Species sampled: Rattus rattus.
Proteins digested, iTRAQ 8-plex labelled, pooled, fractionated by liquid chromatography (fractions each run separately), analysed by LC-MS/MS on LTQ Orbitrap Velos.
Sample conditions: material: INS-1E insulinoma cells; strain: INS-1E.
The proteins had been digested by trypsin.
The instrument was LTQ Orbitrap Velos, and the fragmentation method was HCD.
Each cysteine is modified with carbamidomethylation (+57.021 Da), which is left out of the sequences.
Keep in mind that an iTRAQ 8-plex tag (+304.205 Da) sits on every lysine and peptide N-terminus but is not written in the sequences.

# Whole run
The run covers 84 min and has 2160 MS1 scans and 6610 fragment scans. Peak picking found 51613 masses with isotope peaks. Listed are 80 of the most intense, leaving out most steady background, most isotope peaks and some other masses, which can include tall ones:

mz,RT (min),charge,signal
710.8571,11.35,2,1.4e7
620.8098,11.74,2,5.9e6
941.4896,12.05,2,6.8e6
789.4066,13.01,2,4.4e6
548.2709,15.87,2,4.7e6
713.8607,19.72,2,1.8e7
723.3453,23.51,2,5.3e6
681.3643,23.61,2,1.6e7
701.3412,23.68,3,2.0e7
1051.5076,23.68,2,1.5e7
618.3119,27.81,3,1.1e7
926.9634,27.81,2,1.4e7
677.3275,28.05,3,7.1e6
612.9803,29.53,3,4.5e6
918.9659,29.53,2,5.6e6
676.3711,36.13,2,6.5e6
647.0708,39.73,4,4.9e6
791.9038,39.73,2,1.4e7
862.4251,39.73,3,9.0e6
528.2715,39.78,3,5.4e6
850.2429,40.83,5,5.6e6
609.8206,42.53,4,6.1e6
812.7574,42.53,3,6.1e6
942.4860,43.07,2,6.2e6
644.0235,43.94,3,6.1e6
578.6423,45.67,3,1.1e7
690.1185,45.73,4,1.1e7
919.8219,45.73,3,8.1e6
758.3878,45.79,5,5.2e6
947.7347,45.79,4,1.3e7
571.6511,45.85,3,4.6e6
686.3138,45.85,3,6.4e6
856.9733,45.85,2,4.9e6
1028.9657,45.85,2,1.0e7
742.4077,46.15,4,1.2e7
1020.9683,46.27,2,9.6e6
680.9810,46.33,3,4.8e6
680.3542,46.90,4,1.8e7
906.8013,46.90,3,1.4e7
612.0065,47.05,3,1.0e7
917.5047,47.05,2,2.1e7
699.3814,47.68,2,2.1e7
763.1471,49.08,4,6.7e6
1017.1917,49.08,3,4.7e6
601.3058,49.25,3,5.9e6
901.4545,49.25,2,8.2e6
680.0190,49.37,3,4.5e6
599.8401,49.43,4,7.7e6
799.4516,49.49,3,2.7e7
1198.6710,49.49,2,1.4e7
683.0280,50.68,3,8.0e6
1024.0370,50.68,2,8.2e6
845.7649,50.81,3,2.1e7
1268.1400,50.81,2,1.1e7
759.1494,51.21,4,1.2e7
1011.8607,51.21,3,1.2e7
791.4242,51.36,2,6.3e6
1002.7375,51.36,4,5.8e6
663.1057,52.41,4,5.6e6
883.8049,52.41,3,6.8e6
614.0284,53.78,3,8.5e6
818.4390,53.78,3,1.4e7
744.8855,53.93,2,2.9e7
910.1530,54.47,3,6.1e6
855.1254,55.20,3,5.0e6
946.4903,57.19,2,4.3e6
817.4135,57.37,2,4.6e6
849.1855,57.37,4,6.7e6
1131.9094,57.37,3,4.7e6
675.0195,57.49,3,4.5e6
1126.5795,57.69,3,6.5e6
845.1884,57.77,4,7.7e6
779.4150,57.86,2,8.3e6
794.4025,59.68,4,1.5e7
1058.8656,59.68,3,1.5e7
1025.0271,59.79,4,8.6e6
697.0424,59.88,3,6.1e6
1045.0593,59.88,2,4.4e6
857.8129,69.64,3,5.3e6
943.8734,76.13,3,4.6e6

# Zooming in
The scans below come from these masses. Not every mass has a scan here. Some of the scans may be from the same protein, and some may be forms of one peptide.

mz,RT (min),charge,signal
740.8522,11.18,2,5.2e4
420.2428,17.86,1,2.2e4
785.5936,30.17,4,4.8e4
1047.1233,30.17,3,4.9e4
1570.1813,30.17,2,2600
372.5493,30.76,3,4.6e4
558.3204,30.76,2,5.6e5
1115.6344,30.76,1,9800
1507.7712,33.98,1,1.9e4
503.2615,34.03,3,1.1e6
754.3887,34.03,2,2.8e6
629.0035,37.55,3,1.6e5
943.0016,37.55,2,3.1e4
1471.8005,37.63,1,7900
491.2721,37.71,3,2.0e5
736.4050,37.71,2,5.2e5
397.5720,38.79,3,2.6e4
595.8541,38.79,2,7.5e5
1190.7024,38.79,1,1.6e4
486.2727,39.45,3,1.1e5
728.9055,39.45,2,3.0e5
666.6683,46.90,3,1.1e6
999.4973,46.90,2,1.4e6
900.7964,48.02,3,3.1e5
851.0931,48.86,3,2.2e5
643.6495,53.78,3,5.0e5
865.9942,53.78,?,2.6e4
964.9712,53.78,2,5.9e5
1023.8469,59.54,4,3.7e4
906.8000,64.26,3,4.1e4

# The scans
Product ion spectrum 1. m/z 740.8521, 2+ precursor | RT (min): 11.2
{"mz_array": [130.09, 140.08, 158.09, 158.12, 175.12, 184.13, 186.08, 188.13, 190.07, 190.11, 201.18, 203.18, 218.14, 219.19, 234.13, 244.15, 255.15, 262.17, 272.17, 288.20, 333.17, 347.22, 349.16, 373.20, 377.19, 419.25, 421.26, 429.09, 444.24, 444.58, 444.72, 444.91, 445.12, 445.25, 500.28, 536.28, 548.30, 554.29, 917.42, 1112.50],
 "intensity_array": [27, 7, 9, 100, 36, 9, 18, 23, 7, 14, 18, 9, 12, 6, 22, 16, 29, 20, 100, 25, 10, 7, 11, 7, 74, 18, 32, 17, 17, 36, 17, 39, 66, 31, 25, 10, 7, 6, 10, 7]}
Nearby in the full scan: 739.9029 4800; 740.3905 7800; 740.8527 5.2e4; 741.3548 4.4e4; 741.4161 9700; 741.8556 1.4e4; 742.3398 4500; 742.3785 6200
Best hit: NENGM[Oxidation]DVEPR, 99%
Peaks accounted for: 158.09: y1-NH3 | 175.12: y1 | 255.15: y2-NH3 | 272.17: y2 | 419.25: b1 | 500.28: y4 | 548.30: b2 | 917.42: b6-CH4SO

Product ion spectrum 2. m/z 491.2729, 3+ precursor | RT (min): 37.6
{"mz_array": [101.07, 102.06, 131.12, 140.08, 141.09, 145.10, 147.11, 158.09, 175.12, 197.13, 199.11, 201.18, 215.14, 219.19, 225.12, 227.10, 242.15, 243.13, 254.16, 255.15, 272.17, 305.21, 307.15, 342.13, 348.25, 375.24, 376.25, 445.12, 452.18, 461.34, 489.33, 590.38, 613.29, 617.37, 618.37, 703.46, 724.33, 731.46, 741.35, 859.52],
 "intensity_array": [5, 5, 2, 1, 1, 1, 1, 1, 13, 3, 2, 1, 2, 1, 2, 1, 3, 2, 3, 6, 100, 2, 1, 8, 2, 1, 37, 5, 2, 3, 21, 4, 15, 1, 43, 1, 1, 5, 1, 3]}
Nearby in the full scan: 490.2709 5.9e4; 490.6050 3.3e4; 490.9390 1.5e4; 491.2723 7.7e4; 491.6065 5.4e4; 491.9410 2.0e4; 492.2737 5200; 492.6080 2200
Best hit: AIELQPEDPR, 99%
Peaks accounted for: 101.07: immonium Q | 102.06: immonium E | 158.09: y1-NH3 | 175.12: y1 | 199.11: internal PE-CO | 215.14: internal IE-CO | 225.12: internal IE-H2O | 227.10: internal PE | 242.15: internal LQ | 243.13: internal IE | 254.16: y2-H2O | 255.15: y2-NH3 | 272.17: y2 | 305.21: intact tag | 307.15: y5++ | 342.13: internal PED | 348.25: a1 | 376.25: b1 | 461.34: a2 | 489.33: b2 | 590.38: a3 | 613.29: y5 | 618.37: b3 | 703.46: a4 | 724.33: y6-NH3 | 731.46: b4 | 741.35: y6 | 859.52: b5

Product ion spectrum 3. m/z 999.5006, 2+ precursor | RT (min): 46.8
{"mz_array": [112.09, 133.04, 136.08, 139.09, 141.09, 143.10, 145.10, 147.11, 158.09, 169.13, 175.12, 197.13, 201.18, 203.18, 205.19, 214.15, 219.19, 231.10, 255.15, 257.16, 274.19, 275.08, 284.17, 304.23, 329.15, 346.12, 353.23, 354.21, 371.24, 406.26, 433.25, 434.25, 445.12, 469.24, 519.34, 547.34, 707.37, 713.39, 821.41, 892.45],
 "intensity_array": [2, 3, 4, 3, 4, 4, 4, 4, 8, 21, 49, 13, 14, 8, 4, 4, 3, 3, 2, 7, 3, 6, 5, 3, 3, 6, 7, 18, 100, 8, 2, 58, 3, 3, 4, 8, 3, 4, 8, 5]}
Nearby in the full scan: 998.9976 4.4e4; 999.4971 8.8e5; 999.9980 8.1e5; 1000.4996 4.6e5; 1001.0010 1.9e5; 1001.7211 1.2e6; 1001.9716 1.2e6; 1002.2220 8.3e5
Best hit: EICNAYTELNDPVR, 99%
Peaks accounted for: 112.09: immonium R-NH3 | 133.04: immonium C(cam) | 136.08: immonium Y | 158.09: y1-NH3 | 169.13: internal PV-CO | 175.12: y1 | 197.13: internal PV | 231.10: internal TE | 257.16: y2-NH3 | 274.19: y2 | 275.08: internal CN | 346.12: internal CNA | 353.23: y3-H2O | 354.21: y3-NH3 | 371.24: y3 | 406.26: a1 | 434.25: b1 | 469.24: y4-NH3 | 519.34: a2 | 547.34: b2 | 707.37: b3 | 713.39: y6 | 821.41: b4 | 892.45: b5

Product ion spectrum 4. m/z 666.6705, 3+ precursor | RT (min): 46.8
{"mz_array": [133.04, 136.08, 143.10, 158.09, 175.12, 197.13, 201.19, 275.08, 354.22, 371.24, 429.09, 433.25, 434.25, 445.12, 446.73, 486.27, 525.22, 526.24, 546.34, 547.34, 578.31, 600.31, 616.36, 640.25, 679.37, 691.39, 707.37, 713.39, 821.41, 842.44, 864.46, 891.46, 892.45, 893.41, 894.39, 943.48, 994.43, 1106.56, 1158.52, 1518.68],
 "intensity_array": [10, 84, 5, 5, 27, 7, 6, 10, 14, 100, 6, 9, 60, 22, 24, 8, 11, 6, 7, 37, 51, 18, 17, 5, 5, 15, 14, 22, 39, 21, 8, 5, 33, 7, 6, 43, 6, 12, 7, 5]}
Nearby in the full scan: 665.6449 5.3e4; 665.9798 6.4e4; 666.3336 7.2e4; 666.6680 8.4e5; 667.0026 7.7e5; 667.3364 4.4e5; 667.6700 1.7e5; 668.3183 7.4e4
Same neutral mass as scan 3, at another charge and at about the same time. Shared peaks include scan 3's b1, b2, b3, b4, b5, y1, y3 and y6.
Best hit: EICNAYTELNDPVR, 99%
Peaks accounted for: 133.04: immonium C(cam) | 136.08: immonium Y | 158.09: y1-NH3 | 175.12: y1 | 197.13: internal PV | 275.08: internal CN | 354.22: y3-NH3 | 371.24: y3 | 434.25: b1 | 486.27: y4 | 547.34: b2 | 600.31: y5 | 707.37: b3 | 713.39: y6 | 821.41: b4 | 842.44: y7 | 864.46: a5 | 892.45: b5 | 943.48: y8

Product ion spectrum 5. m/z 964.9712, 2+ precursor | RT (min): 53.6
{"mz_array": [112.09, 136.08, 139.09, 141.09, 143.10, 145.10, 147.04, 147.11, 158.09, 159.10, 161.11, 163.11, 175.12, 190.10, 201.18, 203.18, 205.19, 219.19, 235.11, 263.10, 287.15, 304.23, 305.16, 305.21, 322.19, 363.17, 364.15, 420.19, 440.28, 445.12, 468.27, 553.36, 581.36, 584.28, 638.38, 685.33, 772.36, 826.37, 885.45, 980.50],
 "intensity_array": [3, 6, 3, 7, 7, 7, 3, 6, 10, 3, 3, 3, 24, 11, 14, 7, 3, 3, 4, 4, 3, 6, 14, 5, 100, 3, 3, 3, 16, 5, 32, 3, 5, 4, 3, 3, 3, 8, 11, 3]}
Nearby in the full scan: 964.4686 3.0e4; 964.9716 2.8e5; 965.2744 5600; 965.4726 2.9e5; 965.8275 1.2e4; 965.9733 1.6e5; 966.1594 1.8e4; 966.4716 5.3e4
Best hit: YLGGSM[Oxidation]DLSTFDFR, 99%
Peaks accounted for: 112.09: immonium R-NH3 | 136.08: immonium Y | 158.09: y1-NH3 | 175.12: y1 | 235.11: internal FD-CO | 263.10: internal FD | 305.16: y2-NH3 | 305.21: intact tag | 322.19: y2 | 364.15: internal TFD | 420.19: y3-NH3 | 440.28: a1 | 468.27: b1 | 553.36: a2 | 581.36: b2 | 584.28: y4 | 638.38: b3 | 685.33: y5 | 772.36: y6 | 885.45: y7 | 980.50: b7-CH4SO

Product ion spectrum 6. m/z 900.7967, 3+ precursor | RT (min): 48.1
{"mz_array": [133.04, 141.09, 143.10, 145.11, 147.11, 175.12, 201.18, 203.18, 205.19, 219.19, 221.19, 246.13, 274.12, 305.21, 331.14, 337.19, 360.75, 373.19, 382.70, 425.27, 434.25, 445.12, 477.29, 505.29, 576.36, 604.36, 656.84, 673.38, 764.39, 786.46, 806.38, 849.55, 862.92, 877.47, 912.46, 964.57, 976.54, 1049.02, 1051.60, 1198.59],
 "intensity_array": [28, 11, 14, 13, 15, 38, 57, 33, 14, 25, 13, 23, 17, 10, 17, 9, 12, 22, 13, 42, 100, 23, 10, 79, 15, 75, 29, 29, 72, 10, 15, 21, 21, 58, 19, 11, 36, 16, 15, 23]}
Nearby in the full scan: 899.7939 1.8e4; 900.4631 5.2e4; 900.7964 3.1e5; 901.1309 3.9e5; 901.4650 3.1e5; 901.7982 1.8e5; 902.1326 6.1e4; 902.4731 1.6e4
Best hit: EAVCIVLSD[Dehydrated]DTCSDEKIR, 35%; else EAVCIVLSDD[Dehydrated]TCSDEKIR, 35%; else EAVCIVLS[Dehydrated]DDTCSDEKIR, 20%
Same sequence; the site is what is uncertain.
Peaks accounted for, taking the likeliest candidate: 133.04: immonium C(cam) | 175.12: y1 | 246.13: internal CI-CO | 274.12: internal CI | 305.21: intact tag | 331.14: internal AVC | 360.75: y3++ | 373.19: internal VCI | 425.27: y4++ | 434.25: b1 | 477.29: a2 | 505.29: b2 | 576.36: a3 | 604.36: b3 | 656.84: y8++ | 764.39: b4 | 806.38: y11++ | 849.55: y4 | 862.92: y12++ | 877.47: b5 | 912.46: y13++ | 964.57: y5 | 976.54: b6 | 1049.02: y15++ | 1051.60: y6 | 1198.59: b16-NH3++

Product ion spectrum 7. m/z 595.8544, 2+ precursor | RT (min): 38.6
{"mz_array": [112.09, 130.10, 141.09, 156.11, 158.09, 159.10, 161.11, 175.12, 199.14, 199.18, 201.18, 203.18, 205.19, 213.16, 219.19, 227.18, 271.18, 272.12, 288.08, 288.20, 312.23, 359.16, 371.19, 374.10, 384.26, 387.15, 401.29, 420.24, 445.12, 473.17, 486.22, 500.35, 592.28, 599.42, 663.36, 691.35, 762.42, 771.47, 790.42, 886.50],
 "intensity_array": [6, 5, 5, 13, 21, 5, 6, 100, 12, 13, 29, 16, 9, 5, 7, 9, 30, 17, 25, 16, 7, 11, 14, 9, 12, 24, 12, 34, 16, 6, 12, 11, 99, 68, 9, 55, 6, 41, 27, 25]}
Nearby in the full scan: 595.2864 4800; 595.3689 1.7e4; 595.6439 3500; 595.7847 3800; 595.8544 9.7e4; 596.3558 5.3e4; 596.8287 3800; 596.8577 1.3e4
Best hit: DGDVVILR, 99%
Peaks accounted for: 112.09: immonium R-NH3 | 158.09: y1-NH3 | 175.12: y1 | 199.14: internal VV | 199.18: internal IL-CO | 213.16: internal VI | 227.18: internal IL | 271.18: y2-NH3 | 272.12: internal GDV | 288.20: y2 | 312.23: internal VVI | 371.19: internal GDVV | 384.26: y3-NH3 | 401.29: y3 | 420.24: b1 | 500.35: y4 | 592.28: b3 | 599.42: y5 | 663.36: a4 | 691.35: b4 | 762.42: a5 | 771.47: y7 | 790.42: b5

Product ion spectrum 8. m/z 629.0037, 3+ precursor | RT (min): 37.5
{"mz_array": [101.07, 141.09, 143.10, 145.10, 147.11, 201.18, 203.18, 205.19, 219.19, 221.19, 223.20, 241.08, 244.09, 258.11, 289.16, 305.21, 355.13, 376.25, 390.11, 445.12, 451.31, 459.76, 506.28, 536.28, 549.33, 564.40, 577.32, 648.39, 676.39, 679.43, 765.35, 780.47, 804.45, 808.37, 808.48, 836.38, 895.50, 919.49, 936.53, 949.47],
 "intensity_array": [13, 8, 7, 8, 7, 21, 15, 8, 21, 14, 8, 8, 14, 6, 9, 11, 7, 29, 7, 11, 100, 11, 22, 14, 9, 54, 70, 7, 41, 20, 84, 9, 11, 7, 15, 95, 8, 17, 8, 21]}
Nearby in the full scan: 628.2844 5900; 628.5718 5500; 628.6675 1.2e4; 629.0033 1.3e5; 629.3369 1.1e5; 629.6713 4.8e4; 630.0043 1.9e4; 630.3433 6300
Best hit: SNAVQDADSELK, 90%
Peaks accounted for: 101.07: immonium Q | 244.09: internal QD | 305.21: intact tag | 451.31: y1 | 506.28: b2 | 549.33: a3 | 564.40: y2 | 577.32: b3 | 648.39: a4 | 676.39: b4 | 780.47: y4 | 804.45: b5 | 895.50: y5
Likely interfering peptide: ACGGDAIQEDLK [z=3] - 536.28: b2 | 679.43: y3 | 765.35: b5 | 808.48: y4 | 836.38: b6 | 936.53: y5 | 949.47: b7

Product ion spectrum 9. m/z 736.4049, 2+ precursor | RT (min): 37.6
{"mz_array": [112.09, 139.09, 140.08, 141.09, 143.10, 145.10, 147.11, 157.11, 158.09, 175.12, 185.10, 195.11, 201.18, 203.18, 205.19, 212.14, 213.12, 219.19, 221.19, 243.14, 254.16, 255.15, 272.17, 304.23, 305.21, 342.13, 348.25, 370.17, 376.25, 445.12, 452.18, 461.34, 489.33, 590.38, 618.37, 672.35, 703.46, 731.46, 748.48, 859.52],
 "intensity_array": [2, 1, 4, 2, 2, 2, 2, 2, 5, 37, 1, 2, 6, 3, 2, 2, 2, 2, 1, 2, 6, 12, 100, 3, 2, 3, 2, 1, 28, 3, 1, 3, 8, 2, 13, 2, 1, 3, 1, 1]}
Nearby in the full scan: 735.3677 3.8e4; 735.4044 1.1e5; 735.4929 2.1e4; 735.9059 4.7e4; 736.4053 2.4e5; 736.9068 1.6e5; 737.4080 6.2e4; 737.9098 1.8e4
The same neutral mass as scan 2, at another charge and at about the same time. Recurring here: scan 2's b1, b2, b3, b4, b5, y1 and y2.
Best hit: AIELQPEDPR, 99%
Peaks accounted for: 112.09: immonium R-NH3 | 157.11: y1-H2O | 158.09: y1-NH3 | 175.12: y1 | 243.14: internal IE | 254.16: y2-H2O | 255.15: y2-NH3 | 272.17: y2 | 305.21: intact tag | 342.13: internal PED | 348.25: a1 | 370.17: y3-NH3 | 376.25: b1 | 461.34: a2 | 489.33: b2 | 590.38: a3 | 618.37: b3 | 703.46: a4 | 731.46: b4 | 859.52: b5

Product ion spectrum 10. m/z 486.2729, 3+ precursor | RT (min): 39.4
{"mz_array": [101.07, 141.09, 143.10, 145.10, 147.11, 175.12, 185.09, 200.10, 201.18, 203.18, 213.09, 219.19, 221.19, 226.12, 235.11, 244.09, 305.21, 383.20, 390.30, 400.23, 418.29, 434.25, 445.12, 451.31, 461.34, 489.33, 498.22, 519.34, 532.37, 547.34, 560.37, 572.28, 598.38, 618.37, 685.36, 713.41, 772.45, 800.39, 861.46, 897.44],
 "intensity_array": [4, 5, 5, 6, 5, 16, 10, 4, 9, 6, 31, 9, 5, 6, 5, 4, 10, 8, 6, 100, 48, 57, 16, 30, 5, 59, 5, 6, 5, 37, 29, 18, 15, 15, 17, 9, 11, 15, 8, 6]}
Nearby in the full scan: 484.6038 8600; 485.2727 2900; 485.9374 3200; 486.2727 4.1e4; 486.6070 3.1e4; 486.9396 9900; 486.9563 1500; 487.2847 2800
Best hit: LAAPDLGDPQR, 99%
Peaks accounted for: 101.07: immonium Q | 175.12: y1 | 185.09: internal PD-CO | 213.09: internal PD | 226.12: internal PQ | 305.21: intact tag | 383.20: y3-NH3 | 390.30: a1 | 400.23: y3 | 418.29: b1 | 461.34: a2 | 489.33: b2 | 498.22: internal PDLGD | 532.37: a3 | 560.37: b3 | 572.28: y5 | 685.36: y6 | 772.45: b5 | 800.39: y7 | 897.44: y8

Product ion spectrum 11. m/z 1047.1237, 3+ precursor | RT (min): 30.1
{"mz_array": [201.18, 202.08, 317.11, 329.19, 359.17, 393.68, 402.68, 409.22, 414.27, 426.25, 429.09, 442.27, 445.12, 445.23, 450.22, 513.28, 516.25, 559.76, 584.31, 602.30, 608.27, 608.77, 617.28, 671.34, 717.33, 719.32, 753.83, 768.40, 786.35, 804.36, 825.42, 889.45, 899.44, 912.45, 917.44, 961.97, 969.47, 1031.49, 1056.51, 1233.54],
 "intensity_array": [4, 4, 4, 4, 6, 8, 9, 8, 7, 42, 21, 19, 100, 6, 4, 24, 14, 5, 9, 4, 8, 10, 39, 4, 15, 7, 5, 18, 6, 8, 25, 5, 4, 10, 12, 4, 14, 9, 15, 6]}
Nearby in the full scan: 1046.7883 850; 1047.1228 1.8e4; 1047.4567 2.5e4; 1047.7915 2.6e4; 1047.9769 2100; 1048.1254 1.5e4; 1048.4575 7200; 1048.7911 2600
Best hit: HCDSINSDFGSESGGGGDSGSGPSASPGPR, 99%
Peaks accounted for: 202.08: internal NS | 317.11: internal NSD | 329.19: y3 | 359.17: b3++ | 393.68: b4-H2O++ | 402.68: b4++ | 409.22: y4-NH3 | 414.27: a1 | 426.25: y4 | 442.27: b1 | 450.22: b5-H2O++ | 513.28: y5 | 516.25: b6++ | 559.76: b7++ | 584.31: y6 | 602.30: b2 | 608.27: b8-H2O++ | 608.77: b8-NH3++ | 617.28: b8++ | 671.34: y7 | 717.33: b3 | 719.32: b10++ | 753.83: b11-H2O++ | 768.40: y8 | 786.35: b4-H2O | 804.36: b4 | 825.42: y9 | 889.45: a5 | 899.44: b5-H2O | 912.45: y10 | 917.44: b5 | 969.47: y11 | 1031.49: b6 | 1056.51: y12 | 1233.54: b8

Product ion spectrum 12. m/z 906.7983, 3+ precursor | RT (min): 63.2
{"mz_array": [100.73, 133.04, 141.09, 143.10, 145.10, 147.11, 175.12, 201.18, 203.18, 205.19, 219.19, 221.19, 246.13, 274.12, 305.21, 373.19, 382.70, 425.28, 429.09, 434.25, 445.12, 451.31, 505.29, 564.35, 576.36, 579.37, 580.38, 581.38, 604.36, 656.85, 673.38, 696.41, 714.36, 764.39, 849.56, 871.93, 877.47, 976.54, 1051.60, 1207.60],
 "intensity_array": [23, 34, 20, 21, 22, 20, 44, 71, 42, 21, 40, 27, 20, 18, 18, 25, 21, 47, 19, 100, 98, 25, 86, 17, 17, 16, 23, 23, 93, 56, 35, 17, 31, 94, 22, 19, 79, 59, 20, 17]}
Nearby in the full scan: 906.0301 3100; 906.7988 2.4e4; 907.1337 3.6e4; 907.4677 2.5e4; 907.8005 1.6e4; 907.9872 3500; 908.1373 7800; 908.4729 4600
Best hit: EAVCIVLSDDTCSDEKIR, 99%
Peaks accounted for: 133.04: immonium C(cam) | 175.12: y1 | 246.13: internal CI-CO | 274.12: internal CI | 305.21: intact tag | 373.19: internal VCI | 425.28: y4++ | 434.25: b1 | 505.29: b2 | 576.36: a3 | 604.36: b3 | 656.85: y8++ | 714.36: y9++ | 764.39: b4 | 871.93: y12++ | 877.47: b5 | 976.54: b6 | 1051.60: y6

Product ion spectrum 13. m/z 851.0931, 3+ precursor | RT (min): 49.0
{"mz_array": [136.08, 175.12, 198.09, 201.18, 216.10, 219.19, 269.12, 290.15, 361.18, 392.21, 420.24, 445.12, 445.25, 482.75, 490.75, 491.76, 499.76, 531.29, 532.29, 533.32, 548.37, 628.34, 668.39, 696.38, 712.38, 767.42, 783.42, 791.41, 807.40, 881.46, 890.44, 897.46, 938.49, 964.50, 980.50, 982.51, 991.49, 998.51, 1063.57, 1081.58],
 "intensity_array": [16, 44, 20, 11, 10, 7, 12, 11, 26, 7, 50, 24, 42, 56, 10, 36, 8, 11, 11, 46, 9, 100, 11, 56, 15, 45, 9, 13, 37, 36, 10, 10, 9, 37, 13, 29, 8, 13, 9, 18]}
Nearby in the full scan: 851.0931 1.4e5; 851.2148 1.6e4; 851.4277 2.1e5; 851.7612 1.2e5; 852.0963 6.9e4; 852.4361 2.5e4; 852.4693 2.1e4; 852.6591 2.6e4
Best hit: no confident match

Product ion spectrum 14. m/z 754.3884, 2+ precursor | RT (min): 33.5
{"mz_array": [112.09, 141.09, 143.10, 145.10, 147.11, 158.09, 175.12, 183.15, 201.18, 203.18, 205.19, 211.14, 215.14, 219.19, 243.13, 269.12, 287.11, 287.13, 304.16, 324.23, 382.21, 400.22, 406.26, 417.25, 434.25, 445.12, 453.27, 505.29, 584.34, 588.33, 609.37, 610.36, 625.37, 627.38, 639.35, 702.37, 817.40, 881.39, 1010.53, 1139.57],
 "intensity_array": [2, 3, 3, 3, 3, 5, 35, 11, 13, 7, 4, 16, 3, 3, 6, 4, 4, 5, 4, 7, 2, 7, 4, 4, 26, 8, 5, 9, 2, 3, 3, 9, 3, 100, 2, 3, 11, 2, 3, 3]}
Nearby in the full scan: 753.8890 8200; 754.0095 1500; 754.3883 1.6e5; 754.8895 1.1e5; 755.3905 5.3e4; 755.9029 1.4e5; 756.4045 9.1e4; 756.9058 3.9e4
Best hit: EAM[Oxidation]NDPLLER, 99%
Peaks accounted for: 112.09: immonium R-NH3 | 158.09: y1-NH3 | 175.12: y1 | 183.15: internal PL-CO | 211.14: internal PL | 215.14: internal LE-CO | 243.13: internal LE | 287.13: y2-NH3 | 304.16: y2 | 324.23: internal PLL | 400.22: y3-NH3 | 406.26: a1 | 417.25: y3 | 434.25: b1 | 453.27: internal PLLE | 505.29: b2 | 588.33: b3-CH4SO | 609.37: y5-H2O | 610.36: y5-NH3 | 627.38: y5 | 702.37: b4-CH4SO | 817.40: b5-CH4SO | 881.39: b5 | 1010.53: y9-CH4SO

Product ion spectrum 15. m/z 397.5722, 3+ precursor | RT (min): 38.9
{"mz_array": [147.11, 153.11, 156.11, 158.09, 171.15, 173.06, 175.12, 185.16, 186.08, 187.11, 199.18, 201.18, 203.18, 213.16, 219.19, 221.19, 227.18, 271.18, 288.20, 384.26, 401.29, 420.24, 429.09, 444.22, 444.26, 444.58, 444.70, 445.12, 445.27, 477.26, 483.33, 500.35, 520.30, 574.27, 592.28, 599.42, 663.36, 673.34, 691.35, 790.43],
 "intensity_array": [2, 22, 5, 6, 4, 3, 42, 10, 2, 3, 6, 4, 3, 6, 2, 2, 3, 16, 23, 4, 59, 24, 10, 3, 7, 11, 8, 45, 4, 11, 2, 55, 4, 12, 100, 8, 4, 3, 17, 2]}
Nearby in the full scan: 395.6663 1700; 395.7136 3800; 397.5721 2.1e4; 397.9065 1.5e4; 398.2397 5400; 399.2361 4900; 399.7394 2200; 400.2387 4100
Same neutral mass as scan 7, in a different charge state and at about the same time. The peaks in common include scan 7's b3, b4, b5, y1, y2, y3, y4 and y5.
Best hit: DGDVVILR, 99%
Peaks accounted for: 158.09: y1-NH3 | 173.06: internal GD | 175.12: y1 | 185.16: internal VI-CO | 199.18: internal IL-CO | 213.16: internal VI | 227.18: internal IL | 271.18: y2-NH3 | 288.20: y2 | 384.26: y3-NH3 | 401.29: y3 | 420.24: b1 | 477.26: b2 | 483.33: y4-NH3 | 500.35: y4 | 574.27: b3-H2O | 592.28: b3 | 599.42: y5 | 663.36: a4 | 673.34: b4-H2O | 691.35: b4 | 790.43: b5

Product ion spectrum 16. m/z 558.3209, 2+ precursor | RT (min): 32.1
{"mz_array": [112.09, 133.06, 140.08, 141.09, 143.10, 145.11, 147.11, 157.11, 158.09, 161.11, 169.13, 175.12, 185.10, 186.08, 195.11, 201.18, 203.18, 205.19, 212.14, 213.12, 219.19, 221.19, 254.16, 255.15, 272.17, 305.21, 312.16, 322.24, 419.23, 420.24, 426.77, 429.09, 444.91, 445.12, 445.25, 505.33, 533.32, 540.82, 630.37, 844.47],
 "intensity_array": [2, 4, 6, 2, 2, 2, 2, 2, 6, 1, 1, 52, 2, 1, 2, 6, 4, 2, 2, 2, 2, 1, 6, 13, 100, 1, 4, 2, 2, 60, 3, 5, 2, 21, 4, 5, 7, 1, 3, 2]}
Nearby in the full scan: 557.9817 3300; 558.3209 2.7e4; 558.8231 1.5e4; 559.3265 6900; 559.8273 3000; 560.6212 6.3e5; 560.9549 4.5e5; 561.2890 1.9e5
Best hit: DLPVDPR, 99%
Peaks accounted for: 112.09: immonium R-NH3 | 157.11: y1-H2O | 158.09: y1-NH3 | 175.12: y1 | 254.16: y2-H2O | 255.15: y2-NH3 | 272.17: y2 | 305.21: intact tag | 312.16: internal PVD | 420.24: b1 | 505.33: a2 | 533.32: b2 | 630.37: b3 | 844.47: b5

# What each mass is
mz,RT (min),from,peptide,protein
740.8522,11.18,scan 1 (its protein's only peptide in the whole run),NENGM[Oxidation]DVEPR,Tmem237 (rests on one peptide)
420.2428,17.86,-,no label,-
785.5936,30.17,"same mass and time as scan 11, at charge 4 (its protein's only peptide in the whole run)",HCDSINSDFGSESGGGGDSGSGPSASPGPR,Nek9 (rests on one peptide)
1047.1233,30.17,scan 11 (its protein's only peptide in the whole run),HCDSINSDFGSESGGGGDSGSGPSASPGPR,Nek9 (rests on one peptide)
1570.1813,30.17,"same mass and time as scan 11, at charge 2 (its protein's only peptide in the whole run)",HCDSINSDFGSESGGGGDSGSGPSASPGPR,Nek9 (rests on one peptide)
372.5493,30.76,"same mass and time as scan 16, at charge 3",DLPVDPR,Mia3
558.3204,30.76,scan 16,DLPVDPR,Mia3
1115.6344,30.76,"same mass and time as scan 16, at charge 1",DLPVDPR,Mia3
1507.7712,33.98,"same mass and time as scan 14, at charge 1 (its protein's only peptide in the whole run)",EAM[Oxidation]NDPLLER,Dhx15 (rests on one peptide)
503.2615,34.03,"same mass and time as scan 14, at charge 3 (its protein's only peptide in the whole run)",EAM[Oxidation]NDPLLER,Dhx15 (rests on one peptide)
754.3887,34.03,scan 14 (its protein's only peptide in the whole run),EAM[Oxidation]NDPLLER,Dhx15 (rests on one peptide)
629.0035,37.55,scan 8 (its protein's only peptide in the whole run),SNAVQDADSELK,Zmym4 (rests on one peptide)
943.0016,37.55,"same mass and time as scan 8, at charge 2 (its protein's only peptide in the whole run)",SNAVQDADSELK,Zmym4 (rests on one peptide)
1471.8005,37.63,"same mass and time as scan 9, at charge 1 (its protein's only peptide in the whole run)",AIELQPEDPR,Rmdn3 (rests on one peptide)
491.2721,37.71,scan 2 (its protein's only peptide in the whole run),AIELQPEDPR,Rmdn3 (rests on one peptide)
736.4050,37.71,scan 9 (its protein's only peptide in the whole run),AIELQPEDPR,Rmdn3 (rests on one peptide)
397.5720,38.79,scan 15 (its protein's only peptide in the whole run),DGDVVILR,Ddi2 (rests on one peptide)
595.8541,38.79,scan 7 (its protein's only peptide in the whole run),DGDVVILR,Ddi2 (rests on one peptide)
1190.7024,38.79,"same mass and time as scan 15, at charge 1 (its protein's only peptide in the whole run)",DGDVVILR,Ddi2 (rests on one peptide)
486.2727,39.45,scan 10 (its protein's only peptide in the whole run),LAAPDLGDPQR,Praf2 (rests on one peptide)
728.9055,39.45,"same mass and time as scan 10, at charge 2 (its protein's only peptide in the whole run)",LAAPDLGDPQR,Praf2 (rests on one peptide)
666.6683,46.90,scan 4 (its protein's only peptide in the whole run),EICNAYTELNDPVR,Kars1 (rests on one peptide)
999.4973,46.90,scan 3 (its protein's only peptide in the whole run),EICNAYTELNDPVR,Kars1 (rests on one peptide)
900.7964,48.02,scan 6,EAVCIVLSD[Dehydrated]DTCSDEKIR (site uncertain),Vcp
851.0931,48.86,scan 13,no label,-
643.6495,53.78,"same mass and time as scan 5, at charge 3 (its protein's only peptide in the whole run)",YLGGSM[Oxidation]DLSTFDFR,Mbd3 (rests on one peptide)
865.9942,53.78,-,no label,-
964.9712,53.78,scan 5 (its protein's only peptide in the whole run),YLGGSM[Oxidation]DLSTFDFR,Mbd3 (rests on one peptide)
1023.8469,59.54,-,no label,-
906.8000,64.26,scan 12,EAVCIVLSDDTCSDEKIR,Vcp